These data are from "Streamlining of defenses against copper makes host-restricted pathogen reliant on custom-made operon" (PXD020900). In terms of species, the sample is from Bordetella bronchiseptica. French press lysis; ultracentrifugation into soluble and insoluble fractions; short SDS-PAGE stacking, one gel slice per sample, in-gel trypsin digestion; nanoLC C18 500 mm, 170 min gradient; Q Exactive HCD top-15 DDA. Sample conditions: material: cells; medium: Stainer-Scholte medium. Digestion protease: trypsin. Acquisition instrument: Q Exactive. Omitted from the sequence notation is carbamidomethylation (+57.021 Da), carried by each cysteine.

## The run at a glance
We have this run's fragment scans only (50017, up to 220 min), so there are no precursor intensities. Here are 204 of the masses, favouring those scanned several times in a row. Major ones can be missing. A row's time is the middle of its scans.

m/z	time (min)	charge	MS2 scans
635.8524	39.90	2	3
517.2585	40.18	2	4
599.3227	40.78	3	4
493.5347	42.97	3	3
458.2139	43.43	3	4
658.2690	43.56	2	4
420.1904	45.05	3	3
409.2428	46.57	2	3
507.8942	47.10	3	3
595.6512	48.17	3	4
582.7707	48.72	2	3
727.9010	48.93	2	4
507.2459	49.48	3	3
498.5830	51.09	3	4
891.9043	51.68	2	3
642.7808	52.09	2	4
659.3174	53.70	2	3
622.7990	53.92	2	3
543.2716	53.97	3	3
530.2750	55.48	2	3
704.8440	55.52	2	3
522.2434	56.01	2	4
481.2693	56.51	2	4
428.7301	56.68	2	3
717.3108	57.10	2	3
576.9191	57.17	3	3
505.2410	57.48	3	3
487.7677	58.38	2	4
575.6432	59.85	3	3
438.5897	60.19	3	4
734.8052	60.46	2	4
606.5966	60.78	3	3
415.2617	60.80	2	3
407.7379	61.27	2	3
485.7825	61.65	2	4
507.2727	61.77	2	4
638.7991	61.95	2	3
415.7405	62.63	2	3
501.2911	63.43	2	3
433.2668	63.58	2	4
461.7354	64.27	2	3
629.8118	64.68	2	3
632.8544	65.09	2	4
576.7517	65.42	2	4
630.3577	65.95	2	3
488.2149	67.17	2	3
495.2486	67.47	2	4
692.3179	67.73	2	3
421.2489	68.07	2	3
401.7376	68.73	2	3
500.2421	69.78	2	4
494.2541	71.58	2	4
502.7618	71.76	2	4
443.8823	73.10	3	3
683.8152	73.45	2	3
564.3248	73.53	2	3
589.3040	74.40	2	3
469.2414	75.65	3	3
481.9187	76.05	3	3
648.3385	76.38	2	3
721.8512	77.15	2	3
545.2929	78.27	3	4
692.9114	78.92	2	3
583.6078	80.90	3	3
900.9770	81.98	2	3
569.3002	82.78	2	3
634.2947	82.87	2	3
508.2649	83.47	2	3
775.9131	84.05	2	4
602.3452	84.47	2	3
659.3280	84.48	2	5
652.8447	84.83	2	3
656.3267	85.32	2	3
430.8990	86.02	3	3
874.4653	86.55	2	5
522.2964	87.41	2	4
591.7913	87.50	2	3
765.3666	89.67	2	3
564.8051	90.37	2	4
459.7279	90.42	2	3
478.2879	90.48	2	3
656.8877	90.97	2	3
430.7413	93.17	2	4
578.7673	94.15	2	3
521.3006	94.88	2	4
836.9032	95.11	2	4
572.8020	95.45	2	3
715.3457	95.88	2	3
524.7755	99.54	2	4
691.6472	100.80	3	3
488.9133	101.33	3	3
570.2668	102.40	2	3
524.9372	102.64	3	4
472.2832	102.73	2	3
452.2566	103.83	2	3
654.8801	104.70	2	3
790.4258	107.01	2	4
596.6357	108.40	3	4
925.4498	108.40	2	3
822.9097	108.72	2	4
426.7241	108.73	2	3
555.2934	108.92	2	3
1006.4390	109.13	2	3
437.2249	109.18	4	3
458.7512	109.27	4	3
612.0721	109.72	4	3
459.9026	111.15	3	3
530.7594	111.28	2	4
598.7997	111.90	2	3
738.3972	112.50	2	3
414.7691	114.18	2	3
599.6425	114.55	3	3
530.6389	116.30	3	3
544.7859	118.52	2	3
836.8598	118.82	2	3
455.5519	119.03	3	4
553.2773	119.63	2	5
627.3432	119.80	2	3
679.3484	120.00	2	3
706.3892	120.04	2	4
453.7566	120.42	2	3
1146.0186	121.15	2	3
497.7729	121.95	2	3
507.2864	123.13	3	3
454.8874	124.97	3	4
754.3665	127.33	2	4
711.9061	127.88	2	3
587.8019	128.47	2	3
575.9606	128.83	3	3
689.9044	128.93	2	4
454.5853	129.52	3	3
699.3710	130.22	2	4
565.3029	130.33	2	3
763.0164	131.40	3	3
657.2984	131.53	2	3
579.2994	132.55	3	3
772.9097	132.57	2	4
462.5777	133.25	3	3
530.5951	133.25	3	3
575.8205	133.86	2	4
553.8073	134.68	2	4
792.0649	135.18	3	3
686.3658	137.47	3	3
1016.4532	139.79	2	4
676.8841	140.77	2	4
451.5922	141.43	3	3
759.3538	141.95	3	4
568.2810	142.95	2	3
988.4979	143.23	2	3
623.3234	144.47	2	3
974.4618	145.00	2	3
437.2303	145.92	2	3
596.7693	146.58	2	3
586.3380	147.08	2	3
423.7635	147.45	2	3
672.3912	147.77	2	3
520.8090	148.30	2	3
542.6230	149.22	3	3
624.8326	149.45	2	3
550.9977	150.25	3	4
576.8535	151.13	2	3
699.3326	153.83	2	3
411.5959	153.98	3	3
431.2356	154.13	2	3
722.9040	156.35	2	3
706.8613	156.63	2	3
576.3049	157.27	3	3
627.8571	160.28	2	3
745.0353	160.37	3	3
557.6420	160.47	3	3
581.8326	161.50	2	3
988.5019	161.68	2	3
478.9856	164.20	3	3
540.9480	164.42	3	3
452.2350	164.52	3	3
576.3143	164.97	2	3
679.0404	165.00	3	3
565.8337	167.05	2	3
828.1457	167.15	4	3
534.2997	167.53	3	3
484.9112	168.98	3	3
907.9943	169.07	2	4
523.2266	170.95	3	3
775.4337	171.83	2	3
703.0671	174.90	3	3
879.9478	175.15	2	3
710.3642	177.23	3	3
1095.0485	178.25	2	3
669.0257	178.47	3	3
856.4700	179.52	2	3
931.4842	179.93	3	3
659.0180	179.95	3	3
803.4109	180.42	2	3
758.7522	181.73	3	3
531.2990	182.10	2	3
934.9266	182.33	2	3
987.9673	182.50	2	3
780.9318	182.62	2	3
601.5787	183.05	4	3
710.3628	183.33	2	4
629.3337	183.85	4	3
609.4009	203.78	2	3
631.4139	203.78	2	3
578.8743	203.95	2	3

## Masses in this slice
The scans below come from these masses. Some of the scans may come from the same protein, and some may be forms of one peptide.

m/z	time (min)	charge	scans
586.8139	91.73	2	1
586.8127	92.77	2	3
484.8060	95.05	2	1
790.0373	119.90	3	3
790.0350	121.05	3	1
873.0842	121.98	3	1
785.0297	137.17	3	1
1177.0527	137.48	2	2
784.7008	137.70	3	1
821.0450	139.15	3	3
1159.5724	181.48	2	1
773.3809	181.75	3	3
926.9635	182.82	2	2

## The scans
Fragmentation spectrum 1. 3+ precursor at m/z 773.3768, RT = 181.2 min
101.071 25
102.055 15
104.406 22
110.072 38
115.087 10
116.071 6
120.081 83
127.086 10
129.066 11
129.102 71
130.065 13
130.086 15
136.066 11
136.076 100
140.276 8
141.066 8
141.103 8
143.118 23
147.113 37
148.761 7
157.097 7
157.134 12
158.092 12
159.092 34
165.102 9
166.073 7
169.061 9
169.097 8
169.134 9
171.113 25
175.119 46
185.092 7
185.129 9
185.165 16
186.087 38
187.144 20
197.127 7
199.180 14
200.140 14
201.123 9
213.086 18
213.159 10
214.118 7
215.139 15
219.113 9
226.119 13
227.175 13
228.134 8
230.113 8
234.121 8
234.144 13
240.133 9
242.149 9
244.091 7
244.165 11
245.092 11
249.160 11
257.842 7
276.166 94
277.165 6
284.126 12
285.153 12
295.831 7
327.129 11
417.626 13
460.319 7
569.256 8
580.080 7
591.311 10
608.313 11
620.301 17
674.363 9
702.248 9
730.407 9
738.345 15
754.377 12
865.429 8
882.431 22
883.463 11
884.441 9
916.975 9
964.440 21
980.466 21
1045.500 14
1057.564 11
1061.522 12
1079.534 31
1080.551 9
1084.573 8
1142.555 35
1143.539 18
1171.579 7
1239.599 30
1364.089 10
Best hit: DKPAPDNLEVPPYQYLSDTR
Match confidence: 0.90
Source protein: Ubiquinol-cytochrome c reductase iron-sulfur subunit (petA, A0A0H3LTJ6)
Annotation: immonium Y (136.08), y2 (276.17), y1 (175.12), y9 (1142.56), b10 (1079.53), y10 (1239.60), immonium Q (101.07), y7 (882.43), b9 (980.47), y10++ (620.30), b7 (738.35), immonium E (102.06), y8 (1045.50), b2-H2O (226.12), internal APD (284.13), y1-NH3 (158.09), y6 (754.38), b10-H2O (1061.52), internal PDN (327.13), y5 (591.31), internal PDNLE (569.26)

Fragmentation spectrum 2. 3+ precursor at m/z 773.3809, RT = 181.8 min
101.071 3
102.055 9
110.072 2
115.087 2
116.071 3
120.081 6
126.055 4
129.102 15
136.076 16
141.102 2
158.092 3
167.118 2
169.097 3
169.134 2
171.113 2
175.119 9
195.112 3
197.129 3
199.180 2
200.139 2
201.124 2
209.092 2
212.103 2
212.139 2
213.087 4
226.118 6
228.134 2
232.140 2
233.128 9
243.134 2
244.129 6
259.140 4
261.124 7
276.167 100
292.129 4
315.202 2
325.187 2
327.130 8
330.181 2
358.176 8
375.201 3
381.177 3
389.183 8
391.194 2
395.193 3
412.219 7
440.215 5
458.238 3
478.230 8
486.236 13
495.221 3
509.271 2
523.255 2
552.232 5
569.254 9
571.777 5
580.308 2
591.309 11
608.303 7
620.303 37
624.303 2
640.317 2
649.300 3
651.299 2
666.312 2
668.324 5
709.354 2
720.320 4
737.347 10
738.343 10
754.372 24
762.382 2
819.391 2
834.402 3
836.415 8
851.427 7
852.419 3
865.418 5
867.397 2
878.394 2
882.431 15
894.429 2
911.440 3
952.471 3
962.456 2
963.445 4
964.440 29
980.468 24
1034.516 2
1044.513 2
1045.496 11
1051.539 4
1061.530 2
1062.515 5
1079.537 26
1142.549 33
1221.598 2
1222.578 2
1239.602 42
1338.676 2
The same precursor as scan 1. Shared peaks include that scan's y2, y5, y6, y7, y8, y9, y10 and y10++.
Best hit: DKPAPDNLEVPPYQYLSDTR
Match confidence: 0.98
Source protein: Ubiquinol-cytochrome c reductase iron-sulfur subunit (petA, A0A0H3LTJ6)
Annotation: y2 (276.17), y10 (1239.60), y10++ (620.30), y9 (1142.55), b10 (1079.54), y6 (754.37), b9 (980.47), immonium Y (136.08), y7 (882.43), internal PPYQ (486.24), y5 (591.31), y8 (1045.50), b7 (738.34), y6-NH3 (737.35), immonium E (102.06), internal PY-CO (233.13), internal PDNLE (569.25), y1 (175.12), y4 (478.23), internal PDN (327.13), internal PYQ (389.18), internal PPY (358.18), b4 (412.22), b8 (851.43), internal PAPDNL (608.30), internal PY (261.12), b2-H2O (226.12), b2 (244.13), internal PDNLEV (668.32), internal PDNL (440.22), b10-NH3 (1062.52), y9++ (571.78), a10 (1051.54), b9-NH3 (963.45), internal YQ (292.13), y2-NH3 (259.14), internal PD (213.09), internal PP (195.11), internal PPYQY (649.30), internal PA (169.10), internal VP (197.13), immonium Q (101.07), y1-NH3 (158.09), internal PAPD (381.18), b4-NH3 (395.19), internal PAPDN (495.22), b8-NH3 (834.40), a9 (952.47), internal LE (243.13), b9-H2O (962.46), y11 (1338.68), y3 (391.19), b10-H2O (1061.53), internal NL (228.13), internal PPYQYL (762.38), internal LS (201.12), internal PA-CO (141.10), y10-NH3 (1222.58), b5 (509.27), internal PP-CO (167.12), y10-H2O (1221.60), internal NL-CO (200.14), y8++ (523.26), internal VP-CO (169.13), b6 (624.30)

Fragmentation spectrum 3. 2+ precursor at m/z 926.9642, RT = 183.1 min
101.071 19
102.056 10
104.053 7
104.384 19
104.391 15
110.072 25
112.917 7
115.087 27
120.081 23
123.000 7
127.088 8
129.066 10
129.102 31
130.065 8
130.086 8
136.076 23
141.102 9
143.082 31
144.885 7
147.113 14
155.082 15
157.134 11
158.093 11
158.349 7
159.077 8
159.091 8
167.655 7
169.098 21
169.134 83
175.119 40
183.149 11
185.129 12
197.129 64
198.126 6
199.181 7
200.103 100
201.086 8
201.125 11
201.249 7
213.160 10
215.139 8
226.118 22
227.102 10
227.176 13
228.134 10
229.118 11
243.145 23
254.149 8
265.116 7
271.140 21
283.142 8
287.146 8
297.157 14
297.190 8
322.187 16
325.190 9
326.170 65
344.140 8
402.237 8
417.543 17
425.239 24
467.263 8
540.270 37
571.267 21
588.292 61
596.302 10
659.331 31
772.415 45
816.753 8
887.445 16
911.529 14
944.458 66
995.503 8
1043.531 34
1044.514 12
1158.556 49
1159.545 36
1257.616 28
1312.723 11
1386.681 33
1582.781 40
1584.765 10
Best hit: AAGAPVEVDVGDLAPGQMR
Match confidence: 0.99
Source protein: Ubiquinol-cytochrome c reductase iron-sulfur subunit (petA, A0A0H3LTJ6)
Annotation: b3 (200.10), internal PV-CO (169.13), y9 (944.46), internal PVE (326.17), internal PV (197.13), y5 (588.29), y11 (1158.56), y7 (772.42), y1 (175.12), y15 (1582.78), internal PVEVD (540.27), y10 (1043.53), y13 (1386.68), y6 (659.33), b2 (143.08), y12 (1257.62), a2 (115.09), internal PVEV (425.24), a4 (243.15), internal GAP (226.12), b4 (271.14), y5-NH3 (571.27), internal AP (169.10), immonium Q (101.07), y8 (887.45), internal PG (155.08), internal AGAP (297.16), internal LA (185.13), y1-NH3 (158.09), internal LA-CO (157.13), internal VE (229.12), internal VE-CO (201.13), b7 (596.30), internal AG (129.07), immonium E (102.06), internal AP-CO (141.10), internal GAPV (325.19), internal PG-CO (127.09), internal PGQ (283.14), b6 (467.26), immonium M (104.05)

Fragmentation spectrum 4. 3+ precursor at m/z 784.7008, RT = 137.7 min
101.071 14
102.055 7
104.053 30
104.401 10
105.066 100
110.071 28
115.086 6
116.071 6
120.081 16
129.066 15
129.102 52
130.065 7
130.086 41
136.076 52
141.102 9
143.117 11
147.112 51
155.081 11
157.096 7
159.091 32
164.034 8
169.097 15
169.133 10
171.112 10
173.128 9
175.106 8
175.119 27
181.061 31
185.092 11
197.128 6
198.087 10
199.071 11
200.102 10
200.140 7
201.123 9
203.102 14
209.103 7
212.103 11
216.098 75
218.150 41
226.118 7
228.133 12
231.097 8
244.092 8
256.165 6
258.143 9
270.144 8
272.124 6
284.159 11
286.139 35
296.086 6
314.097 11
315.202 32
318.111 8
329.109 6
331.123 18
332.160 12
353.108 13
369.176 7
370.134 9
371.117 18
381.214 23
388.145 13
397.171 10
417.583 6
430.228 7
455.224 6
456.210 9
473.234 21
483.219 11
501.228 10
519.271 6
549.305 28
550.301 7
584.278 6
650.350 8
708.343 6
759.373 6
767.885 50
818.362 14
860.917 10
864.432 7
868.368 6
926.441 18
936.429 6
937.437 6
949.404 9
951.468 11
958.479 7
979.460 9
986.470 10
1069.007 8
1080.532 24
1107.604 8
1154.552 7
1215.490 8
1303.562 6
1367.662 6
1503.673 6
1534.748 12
Best hit: SQDGLMADPNSERPGFTPAYAK
Match confidence: 0.99
Source protein: Ubiquinol-cytochrome c reductase iron-sulfur subunit (petA, A0A0H3LTJ6)
Annotation: b2 (216.10), y1-H2O (129.10), immonium Y (136.08), y1 (147.11), y14++ (767.89), y1-NH3 (130.09), y2 (218.15), internal DGL (286.14), immonium M (104.05), y5 (549.31), y3 (381.21), a5 (473.23), y17++ (926.44), b4-NH3 (371.12), b3 (331.12), immonium F (120.08), immonium Q (101.07), b4 (388.15), y14 (1534.75), internal PAY (332.16), b5-H2O (483.22), b3-NH3 (314.10), b2-NH3 (199.07), y16++ (860.92), b5 (501.23), b2-H2O (198.09), b4-H2O (370.13), y2-NH3 (201.12), y20++ (1069.01), y6 (650.35), internal TPA (270.14), internal MAD (318.11), y10 (1107.60), y2-H2O (200.14), immonium E (102.06), internal PNSER (584.28), y14-NH3++ (759.37)

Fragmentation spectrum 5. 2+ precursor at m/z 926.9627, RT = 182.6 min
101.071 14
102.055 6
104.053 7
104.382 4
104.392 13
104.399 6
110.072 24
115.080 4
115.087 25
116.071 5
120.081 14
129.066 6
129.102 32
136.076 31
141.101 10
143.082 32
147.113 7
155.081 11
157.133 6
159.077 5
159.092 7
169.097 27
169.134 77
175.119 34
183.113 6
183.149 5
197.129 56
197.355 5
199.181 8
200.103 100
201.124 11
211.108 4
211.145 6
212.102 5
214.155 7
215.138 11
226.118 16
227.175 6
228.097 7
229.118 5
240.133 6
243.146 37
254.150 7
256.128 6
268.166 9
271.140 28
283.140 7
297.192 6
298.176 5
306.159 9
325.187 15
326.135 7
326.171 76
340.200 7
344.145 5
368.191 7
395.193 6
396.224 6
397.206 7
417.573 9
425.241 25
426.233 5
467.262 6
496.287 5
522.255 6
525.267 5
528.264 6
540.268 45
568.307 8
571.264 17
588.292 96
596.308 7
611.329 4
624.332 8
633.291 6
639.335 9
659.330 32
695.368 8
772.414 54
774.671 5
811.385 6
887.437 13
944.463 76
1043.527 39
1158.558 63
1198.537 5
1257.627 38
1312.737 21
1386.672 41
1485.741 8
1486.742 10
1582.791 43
The same precursor as scan 3. Recurring here: scan 3's y7, y8, y9, y10, y11, y12, y13 and y15.
Best hit: AAGAPVEVDVGDLAPGQMR
Match confidence: 0.99
Source protein: Ubiquinol-cytochrome c reductase iron-sulfur subunit (petA, A0A0H3LTJ6)
Annotation: b3 (200.10), y5 (588.29), internal PV-CO (169.13), y9 (944.46), internal PVE (326.17), y11 (1158.56), internal PV (197.13), y7 (772.41), internal PVEVD (540.27), y15 (1582.79), y13 (1386.67), y10 (1043.53), y12 (1257.63), a4 (243.15), y1 (175.12), b2 (143.08), y6 (659.33), b4 (271.14), internal AP (169.10), internal PVEV (425.24), a2 (115.09), y5-NH3 (571.26), internal GAP (226.12), internal GAPV (325.19), immonium Q (101.07), y8 (887.44), internal PG (155.08), internal VE-CO (201.12), internal AP-CO (141.10), y14 13C (1486.74), internal PVEVDV (639.34), y2 (306.16), internal APV (268.17), y14 (1485.74), a7 (568.31), b8 (695.37), a5 (340.20), immonium M (104.05), b5 (368.19), internal APVE (397.21), internal PGQ (283.14), b7 (596.31), internal EVD-H2O (326.14), b6 (467.26), internal AG (129.07), immonium E (102.06), internal VE (229.12), internal EVD (344.15), internal VE-H2O (211.11)

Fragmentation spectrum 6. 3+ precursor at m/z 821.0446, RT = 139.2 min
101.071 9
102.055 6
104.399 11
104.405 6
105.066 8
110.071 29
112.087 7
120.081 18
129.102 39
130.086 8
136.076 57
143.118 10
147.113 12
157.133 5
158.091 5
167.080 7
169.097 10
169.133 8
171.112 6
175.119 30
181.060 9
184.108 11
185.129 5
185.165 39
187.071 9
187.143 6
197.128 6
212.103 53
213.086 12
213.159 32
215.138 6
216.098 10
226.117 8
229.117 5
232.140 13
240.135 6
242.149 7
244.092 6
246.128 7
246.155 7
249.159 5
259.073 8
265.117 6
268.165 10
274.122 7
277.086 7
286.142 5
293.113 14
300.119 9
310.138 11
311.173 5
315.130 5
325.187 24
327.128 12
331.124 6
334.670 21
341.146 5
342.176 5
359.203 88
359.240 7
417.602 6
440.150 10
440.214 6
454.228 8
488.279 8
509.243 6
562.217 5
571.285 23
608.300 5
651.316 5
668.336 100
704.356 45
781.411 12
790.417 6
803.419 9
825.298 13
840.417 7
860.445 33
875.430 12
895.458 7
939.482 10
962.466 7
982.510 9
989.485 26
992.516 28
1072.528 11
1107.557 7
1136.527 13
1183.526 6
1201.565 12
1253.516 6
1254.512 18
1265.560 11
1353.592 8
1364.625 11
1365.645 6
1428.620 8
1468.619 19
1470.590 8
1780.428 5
Best hit: SQDTLVHDDDGAVDPNLPPDPSR picked at isotope +1
Match confidence: 0.99
Source protein: Ubiquinol-cytochrome c reductase iron-sulfur subunit (petA, A0A0H3LTJ6)
Annotation: y6 (668.34), y3 (359.20), y1 (175.12), immonium H (110.07), y9 (992.52), internal PNL (325.19), y5 (571.29), y6++ (334.67), b14 (1468.62), b12 (1254.51), y7 (781.41), internal DPN (327.13), internal PPD (310.14), b2 (216.10), immonium Q (101.07), internal DPS (300.12), b13 (1353.59), immonium R-NH3 (112.09), y8 (895.46), internal DPNL (440.21), b3 (331.12), internal DGA (244.09), y1-NH3 (158.09), y5++ (286.14), y6-NH3 (651.32), y3-NH3 (342.18)

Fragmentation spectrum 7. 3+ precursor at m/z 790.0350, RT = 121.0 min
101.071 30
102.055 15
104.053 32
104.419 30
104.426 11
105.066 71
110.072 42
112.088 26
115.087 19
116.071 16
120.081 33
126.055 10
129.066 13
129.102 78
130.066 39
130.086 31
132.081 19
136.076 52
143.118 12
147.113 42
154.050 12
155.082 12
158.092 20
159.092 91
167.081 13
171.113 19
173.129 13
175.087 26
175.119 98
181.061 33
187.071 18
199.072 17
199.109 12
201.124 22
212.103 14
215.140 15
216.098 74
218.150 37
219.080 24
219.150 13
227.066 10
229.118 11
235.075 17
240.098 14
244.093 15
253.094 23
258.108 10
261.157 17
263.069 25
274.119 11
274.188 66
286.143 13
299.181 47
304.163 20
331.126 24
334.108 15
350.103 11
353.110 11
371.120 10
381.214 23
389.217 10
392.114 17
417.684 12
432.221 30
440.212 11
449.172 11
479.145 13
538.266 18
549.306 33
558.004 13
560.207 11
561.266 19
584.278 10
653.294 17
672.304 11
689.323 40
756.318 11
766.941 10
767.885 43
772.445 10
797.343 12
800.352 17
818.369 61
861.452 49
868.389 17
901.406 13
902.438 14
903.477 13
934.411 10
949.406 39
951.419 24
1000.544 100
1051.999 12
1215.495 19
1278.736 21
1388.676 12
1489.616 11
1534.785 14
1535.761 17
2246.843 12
Relative to scan 4, the neutral mass is about 16.00 Da heavier. Recurring here: that scan's b2, b3, y1, y2, y3, y5 and y14++.
Best hit: SQDGLM(+15.99)ADPNSERPGFTPAYAK
Match confidence: 0.90
Source protein: Ubiquinol-cytochrome c reductase iron-sulfur subunit (petA, A0A0H3LTJ6)
Annotation: y1-H2O (129.10), b2 (216.10), immonium Y (136.08), y14++ (767.89), y1 (147.11), y2 (218.15), y5 (549.31), immonium F (120.08), immonium M (104.05), y1-NH3 (130.09), immonium Q (101.07), immonium R-NH3 (112.09), b3 (331.13), y3 (381.21), y2-NH3 (201.12), b2-NH3 (199.07), internal M(+15.99)AD (334.11), immonium E (102.06), internal PNSER (584.28), b4-NH3 (371.12)

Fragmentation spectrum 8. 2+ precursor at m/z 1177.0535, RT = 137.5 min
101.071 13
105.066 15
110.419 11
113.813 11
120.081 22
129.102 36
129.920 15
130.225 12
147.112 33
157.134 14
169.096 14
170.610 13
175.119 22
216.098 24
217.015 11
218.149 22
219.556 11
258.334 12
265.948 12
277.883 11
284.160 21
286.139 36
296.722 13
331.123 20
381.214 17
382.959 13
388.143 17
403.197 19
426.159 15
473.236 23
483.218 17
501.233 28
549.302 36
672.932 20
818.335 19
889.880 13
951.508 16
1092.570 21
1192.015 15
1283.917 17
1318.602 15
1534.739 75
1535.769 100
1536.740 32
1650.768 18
Best hit: SQDGLMADPNSERPGFTPAYAK picked at isotope +1
Match confidence: 0.80
Runners-up: SQDGLMADPN(+0.98)SERPGFTPAYAK (0.05)
The 1 Da shift has two readings: isotope or deamidation.
Source protein: Ubiquinol-cytochrome c reductase iron-sulfur subunit (petA, A0A0H3LTJ6)
Annotation for the first candidate: y14 (1534.74), y1-H2O (129.10), y5 (549.30), internal DGL (286.14), y1 (147.11), b5 (501.23), b2 (216.10), a5 (473.24), immonium F (120.08), y2 (218.15), b3 (331.12), internal PGFT (403.20), b8 (818.34), y3 (381.21), b5-H2O (483.22), b4 (388.14), y9 (951.51), immonium Q (101.07)

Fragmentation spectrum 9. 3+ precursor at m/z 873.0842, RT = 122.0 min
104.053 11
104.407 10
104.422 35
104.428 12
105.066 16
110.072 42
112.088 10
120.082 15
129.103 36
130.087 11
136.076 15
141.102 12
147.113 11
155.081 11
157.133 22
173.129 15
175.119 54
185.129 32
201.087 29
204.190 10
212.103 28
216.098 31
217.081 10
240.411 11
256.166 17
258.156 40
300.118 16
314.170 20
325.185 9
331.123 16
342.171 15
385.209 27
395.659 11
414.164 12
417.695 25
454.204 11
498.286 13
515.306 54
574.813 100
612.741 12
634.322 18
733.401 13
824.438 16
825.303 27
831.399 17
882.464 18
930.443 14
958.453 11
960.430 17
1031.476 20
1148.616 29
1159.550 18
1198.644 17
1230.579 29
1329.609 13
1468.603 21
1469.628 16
Best hit: SQDTLVHDDDGAVDPNLPPDPSRR picked at isotope +1
Match confidence: 0.90
Source protein: Ubiquinol-cytochrome c reductase iron-sulfur subunit (petA, A0A0H3LTJ6)
Annotation: y10++ (574.81), y4 (515.31), y1 (175.12), immonium H (110.07), y4++ (258.16), b2 (216.10), y10 (1148.62), b14 (1468.60), internal PNLPPD (634.32), y7 (824.44), internal DPS (300.12), b3 (331.12), y4-NH3 (498.29), b4-H2O (414.16), immonium R-NH3 (112.09), internal PNL (325.19)

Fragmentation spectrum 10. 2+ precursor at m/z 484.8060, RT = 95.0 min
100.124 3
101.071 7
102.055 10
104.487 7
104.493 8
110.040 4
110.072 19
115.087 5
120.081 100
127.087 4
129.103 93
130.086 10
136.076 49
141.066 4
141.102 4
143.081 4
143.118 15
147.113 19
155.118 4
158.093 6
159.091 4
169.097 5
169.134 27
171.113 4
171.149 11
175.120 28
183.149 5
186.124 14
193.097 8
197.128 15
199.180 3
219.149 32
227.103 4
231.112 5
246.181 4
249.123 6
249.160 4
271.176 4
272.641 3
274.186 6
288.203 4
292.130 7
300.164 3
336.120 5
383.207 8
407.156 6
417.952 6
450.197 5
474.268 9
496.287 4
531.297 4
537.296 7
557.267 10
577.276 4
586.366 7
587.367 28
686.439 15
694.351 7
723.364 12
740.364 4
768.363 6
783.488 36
Best hit: GKPVWIIR
Match confidence: 0.99
Source protein: Ubiquinol-cytochrome c reductase iron-sulfur subunit (petA, A0A0H3LTJ6)
Annotation: y6 (783.49), y4 (587.37), y1 (175.12), y5 (686.44), b2 (186.12), y1-NH3 (158.09), b2-NH3 (169.10), y2 (288.20), y2-NH3 (271.18), immonium W (159.09)

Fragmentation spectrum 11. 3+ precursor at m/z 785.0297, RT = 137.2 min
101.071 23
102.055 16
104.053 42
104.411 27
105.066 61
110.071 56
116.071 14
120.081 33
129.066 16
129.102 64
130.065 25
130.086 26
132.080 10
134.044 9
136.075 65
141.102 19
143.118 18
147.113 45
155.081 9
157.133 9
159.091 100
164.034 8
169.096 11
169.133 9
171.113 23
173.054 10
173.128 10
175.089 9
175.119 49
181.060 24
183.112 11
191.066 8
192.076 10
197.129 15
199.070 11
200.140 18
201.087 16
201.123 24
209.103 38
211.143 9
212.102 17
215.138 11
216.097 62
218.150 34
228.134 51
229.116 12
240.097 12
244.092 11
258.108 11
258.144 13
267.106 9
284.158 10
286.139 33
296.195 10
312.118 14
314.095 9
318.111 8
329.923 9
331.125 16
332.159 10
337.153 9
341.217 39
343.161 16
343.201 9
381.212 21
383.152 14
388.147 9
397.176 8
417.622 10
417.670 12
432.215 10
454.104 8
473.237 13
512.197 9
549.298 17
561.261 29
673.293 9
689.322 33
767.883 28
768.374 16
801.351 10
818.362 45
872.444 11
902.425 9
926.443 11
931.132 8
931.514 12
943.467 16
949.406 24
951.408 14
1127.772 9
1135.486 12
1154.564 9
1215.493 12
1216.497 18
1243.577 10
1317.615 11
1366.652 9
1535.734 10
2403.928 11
Compared with scan 4, the neutral mass is about 0.99 Da heavier. Recurring here: scan 4's b2, b3, b4, y1, y2, y3 and y5. Shifted by that mass, divided by the ion's charge: that scan's y14 to 1535.73, y14++ to 768.37.
Best hit: SQDGLMADPN(+0.98)SERPGFTPAYAK
Match confidence: 0.70
Runners-up: SQDGLMADPNSERPGFTPAYAK picked at isotope +1 (0.20)
The 1 Da shift has two readings: isotope or deamidation.
Source protein: Ubiquinol-cytochrome c reductase iron-sulfur subunit (petA, A0A0H3LTJ6)
Annotation for the first candidate: immonium Y (136.08), y1-H2O (129.10), b2 (216.10), y1 (147.11), immonium M (104.05), y2 (218.15), internal DGL (286.14), immonium F (120.08), y1-NH3 (130.09), y2-NH3 (201.12), immonium Q (101.07), y3 (381.21), y2-H2O (200.14), y5 (549.30), y14++ (768.37), immonium E (102.06), b3 (331.13), b18++ (951.41), b2-NH3 (199.07), internal PAY (332.16), y14 (1535.73), b3-NH3 (314.10), b4 (388.15), internal MAD (318.11)

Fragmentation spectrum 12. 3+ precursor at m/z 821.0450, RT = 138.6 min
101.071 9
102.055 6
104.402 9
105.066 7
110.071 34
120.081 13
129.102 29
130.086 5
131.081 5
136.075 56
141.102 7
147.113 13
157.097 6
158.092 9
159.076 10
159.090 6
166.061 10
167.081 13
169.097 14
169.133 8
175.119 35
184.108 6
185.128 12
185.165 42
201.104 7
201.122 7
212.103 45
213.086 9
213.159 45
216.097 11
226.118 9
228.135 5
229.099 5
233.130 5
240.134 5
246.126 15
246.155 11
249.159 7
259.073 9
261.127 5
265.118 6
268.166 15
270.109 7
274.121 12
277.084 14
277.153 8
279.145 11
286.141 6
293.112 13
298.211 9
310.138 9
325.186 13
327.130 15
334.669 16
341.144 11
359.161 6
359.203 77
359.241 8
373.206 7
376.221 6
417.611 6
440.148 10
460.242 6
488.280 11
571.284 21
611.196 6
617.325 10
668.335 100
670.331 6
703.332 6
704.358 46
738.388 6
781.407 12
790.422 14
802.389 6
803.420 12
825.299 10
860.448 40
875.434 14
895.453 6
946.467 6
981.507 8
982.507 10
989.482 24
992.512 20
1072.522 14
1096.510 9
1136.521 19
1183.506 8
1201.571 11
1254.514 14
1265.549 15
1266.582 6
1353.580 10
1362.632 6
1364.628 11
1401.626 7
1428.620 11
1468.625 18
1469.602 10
Best hit: SQDTLVHDDDGAVDPNLPPDPSR picked at isotope +1
Match confidence: 0.99
Source protein: Ubiquinol-cytochrome c reductase iron-sulfur subunit (petA, A0A0H3LTJ6)
Annotation: y6 (668.34), y3 (359.20), y1 (175.12), immonium H (110.07), y5 (571.28), y9 (992.51), b14 (1468.63), y6++ (334.67), internal DPN (327.13), b12 (1254.51), internal PNL (325.19), y7 (781.41), b2 (216.10), b13 (1353.58), internal PPD (310.14), y1-NH3 (158.09), immonium Q (101.07), b11 (1183.51), y5++ (286.14), y8 (895.45), internal GAV (228.14)

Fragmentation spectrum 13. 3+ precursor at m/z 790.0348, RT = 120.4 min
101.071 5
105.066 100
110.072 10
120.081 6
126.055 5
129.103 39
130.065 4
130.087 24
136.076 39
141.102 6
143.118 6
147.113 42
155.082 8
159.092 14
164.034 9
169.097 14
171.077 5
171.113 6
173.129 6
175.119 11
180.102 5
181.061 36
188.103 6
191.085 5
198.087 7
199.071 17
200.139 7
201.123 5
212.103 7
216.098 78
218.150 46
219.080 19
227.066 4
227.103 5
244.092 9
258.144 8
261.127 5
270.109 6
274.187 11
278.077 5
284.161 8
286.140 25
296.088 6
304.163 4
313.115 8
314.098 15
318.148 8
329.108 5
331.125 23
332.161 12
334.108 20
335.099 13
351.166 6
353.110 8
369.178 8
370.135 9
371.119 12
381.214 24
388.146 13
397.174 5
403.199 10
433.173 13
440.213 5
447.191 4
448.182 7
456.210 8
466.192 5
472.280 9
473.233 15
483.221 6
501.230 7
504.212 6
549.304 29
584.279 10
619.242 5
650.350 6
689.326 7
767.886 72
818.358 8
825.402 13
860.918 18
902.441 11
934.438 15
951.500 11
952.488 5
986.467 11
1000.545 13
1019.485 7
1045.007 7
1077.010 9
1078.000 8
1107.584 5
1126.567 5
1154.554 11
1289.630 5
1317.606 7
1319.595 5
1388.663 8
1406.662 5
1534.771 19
The same precursor as scan 7. Recurring here: that scan's b2, b3, y1, y2, y3, y5 and y14++.
Best hit: SQDGLM(+15.99)ADPNSERPGFTPAYAK
Match confidence: 0.99
Source protein: Ubiquinol-cytochrome c reductase iron-sulfur subunit (petA, A0A0H3LTJ6)
Annotation: b2 (216.10), y14++ (767.89), y2 (218.15), y1 (147.11), immonium Y (136.08), y1-H2O (129.10), y5 (549.30), internal DGL (286.14), y3 (381.21), y1-NH3 (130.09), b3 (331.13), internal M(+15.99)AD (334.11), internal M(+15.99)A (219.08), y14 (1534.77), y16++ (860.92), b2-NH3 (199.07), b3-NH3 (314.10), a5 (473.23), y17++ (934.44), internal PA (169.10), b4 (388.15), internal DGLM(+15.99) (433.17), y15++ (825.40), internal PAY (332.16), b4-NH3 (371.12), y17-CH4SO++ (902.44), y9 (951.50), internal PNSER (584.28), internal PGFT (403.20), internal QD (244.09), b4-H2O (370.14), y20++ (1077.01), internal GLM(+15.99) (318.15), internal PG (155.08), b3-H2O (313.12), b2-H2O (198.09), internal PN (212.10), y20-CH4SO++ (1045.01), b5 (501.23), y2-H2O (200.14), y19++ (1019.49), immonium F (120.08), internal PA-CO (141.10), internal GL (171.11), a2 (188.10), y6 (650.35), b5-H2O (483.22), internal GL-CO (143.12), immonium Q (101.07), internal LM(+15.99) (261.13), y2-NH3 (201.12), internal M(+15.99)A-CO (191.09), internal LM(+15.99)AD (447.19)

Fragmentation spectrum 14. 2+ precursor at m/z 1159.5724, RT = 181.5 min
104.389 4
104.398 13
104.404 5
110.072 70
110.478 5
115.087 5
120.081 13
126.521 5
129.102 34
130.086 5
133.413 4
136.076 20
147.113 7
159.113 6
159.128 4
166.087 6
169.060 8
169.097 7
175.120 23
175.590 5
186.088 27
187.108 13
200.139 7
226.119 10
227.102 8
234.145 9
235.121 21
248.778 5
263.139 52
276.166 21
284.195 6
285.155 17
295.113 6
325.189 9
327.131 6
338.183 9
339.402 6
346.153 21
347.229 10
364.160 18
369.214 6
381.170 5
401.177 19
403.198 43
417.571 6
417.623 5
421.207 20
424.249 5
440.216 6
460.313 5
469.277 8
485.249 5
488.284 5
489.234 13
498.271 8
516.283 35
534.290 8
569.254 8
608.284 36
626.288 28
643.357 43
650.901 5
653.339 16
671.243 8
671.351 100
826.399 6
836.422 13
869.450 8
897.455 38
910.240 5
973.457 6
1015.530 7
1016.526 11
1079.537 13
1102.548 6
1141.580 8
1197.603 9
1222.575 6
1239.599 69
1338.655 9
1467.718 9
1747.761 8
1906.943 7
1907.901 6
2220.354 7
Same neutral mass as scan 2, in a different charge state and at about the same time. The peaks in common include that scan's b10, y1, y2, y10 and y11.
Best hit: DKPAPDNLEVPPYQYLSDTR
Match confidence: 0.90
Source protein: Ubiquinol-cytochrome c reductase iron-sulfur subunit (petA, A0A0H3LTJ6)
Annotation: y10 (1239.60), y1 (175.12), y2 (276.17), immonium Y (136.08), b10 (1079.54), b2-H2O (226.12), y12 (1467.72), y11 (1338.66), b2-NH3 (227.10), y16 (1906.94), y10-NH3 (1222.58)

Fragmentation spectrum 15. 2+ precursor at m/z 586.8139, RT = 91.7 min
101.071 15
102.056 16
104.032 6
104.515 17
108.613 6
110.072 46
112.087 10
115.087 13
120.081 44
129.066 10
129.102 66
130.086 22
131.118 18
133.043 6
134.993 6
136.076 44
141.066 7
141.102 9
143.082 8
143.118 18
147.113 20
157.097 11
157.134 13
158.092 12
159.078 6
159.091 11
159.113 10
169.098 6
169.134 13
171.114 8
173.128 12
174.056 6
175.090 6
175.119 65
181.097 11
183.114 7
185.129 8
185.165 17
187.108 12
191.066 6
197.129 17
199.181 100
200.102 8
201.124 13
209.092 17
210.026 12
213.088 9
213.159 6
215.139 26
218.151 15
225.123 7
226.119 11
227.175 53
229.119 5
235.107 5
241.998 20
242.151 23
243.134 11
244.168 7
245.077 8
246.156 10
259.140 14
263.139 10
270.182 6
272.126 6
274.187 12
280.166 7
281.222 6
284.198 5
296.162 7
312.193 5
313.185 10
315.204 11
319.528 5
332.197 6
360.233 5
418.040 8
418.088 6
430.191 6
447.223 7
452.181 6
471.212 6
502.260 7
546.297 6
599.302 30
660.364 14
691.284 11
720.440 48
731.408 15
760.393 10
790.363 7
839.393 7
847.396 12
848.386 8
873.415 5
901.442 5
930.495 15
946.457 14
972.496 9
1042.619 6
Best hit: IIVGVDEDNKA
Match confidence: 0.99
Source protein: Ubiquinol-cytochrome c reductase iron-sulfur subunit (petA, A0A0H3LTJ6)
Annotation: a2 (199.18), b2 (227.18), immonium E (102.06), y2 (218.15), y9 (946.46), y2-NH3 (201.12), y8 (847.40), y6 (691.28), y4 (447.22), y7 (790.36), y4-NH3 (430.19), y3 (332.20)

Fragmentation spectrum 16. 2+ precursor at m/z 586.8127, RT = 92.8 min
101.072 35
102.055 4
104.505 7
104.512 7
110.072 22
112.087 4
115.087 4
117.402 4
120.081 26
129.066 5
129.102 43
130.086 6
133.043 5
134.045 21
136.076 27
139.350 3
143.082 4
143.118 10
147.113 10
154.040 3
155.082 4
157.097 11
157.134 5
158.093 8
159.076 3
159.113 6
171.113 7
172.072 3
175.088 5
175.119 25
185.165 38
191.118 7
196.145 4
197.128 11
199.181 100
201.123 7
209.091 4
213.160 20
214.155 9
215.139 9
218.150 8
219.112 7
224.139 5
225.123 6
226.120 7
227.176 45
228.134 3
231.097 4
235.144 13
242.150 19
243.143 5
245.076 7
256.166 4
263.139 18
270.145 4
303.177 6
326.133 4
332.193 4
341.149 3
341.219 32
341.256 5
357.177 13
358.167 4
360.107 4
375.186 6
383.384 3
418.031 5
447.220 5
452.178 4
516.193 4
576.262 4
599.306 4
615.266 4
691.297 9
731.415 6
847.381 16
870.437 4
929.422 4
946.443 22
The same precursor as scan 15. Recurring here: scan 15's b2, y2, y3, y4, y8 and y9.
Best hit: IIVGVDEDNKA
Match confidence: 0.99
Source protein: Ubiquinol-cytochrome c reductase iron-sulfur subunit (petA, A0A0H3LTJ6)
Annotation: a2 (199.18), b2 (227.18), y9 (946.44), y8 (847.38), y2 (218.15), y2-NH3 (201.12), y4 (447.22), y3 (332.19), y5 (576.26), y9-NH3 (929.42), immonium E (102.06), internal VGV (256.17)

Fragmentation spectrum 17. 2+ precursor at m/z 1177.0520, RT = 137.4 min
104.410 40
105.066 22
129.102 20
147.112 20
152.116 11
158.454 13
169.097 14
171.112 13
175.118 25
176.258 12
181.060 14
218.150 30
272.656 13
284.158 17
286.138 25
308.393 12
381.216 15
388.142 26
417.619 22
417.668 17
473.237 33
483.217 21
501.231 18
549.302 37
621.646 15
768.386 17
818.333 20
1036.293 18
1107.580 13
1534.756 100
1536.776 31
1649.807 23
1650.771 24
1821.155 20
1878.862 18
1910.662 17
Best hit: SQDGLMADPNSERPGFTPAYAK picked at isotope +1
Match confidence: 0.90
Source protein: Ubiquinol-cytochrome c reductase iron-sulfur subunit (petA, A0A0H3LTJ6)
Annotation: y14 (1534.76), y5 (549.30), a5 (473.24), y2 (218.15), b4 (388.14), internal DGL (286.14), y15 (1649.81), b5-H2O (483.22), y1 (147.11), b8 (818.33), y1-H2O (129.10), b5 (501.23), y3 (381.22), internal PA (169.10), internal GL (171.11), y10 (1107.58)

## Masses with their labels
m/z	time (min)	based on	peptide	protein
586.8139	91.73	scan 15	IIVGVDEDNKA	petA
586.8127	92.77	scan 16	IIVGVDEDNKA	petA
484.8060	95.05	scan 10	GKPVWIIR	petA
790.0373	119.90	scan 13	SQDGLM(+15.99)ADPNSERPGFTPAYAK	petA
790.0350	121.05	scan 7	SQDGLM(+15.99)ADPNSERPGFTPAYAK	petA
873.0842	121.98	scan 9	SQDTLVHDDDGAVDPNLPPDPSRR picked at isotope +1	petA
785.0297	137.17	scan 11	SQDGLMADPN(+0.98)SERPGFTPAYAK (uncertain)	petA
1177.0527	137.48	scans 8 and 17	SQDGLMADPNSERPGFTPAYAK picked at isotope +1	petA
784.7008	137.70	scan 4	SQDGLMADPNSERPGFTPAYAK	petA
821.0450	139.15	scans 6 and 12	SQDTLVHDDDGAVDPNLPPDPSR picked at isotope +1	petA
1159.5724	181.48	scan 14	DKPAPDNLEVPPYQYLSDTR	petA
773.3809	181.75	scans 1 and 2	DKPAPDNLEVPPYQYLSDTR	petA
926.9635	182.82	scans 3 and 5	AAGAPVEVDVGDLAPGQMR	petA

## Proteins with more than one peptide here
- Scans 1, 2, 3, 4, 5, 6, 7, 8, 9, 10, 11, 12, 13, 14, 15, 16 and 17: 7 peptides of Ubiquinol-cytochrome c reductase iron-sulfur subunit (petA, A0A0H3LTJ6). These scans cover residues 2-25, 58-76, 82-89, 100-121 and 183-213 of its 213 residues.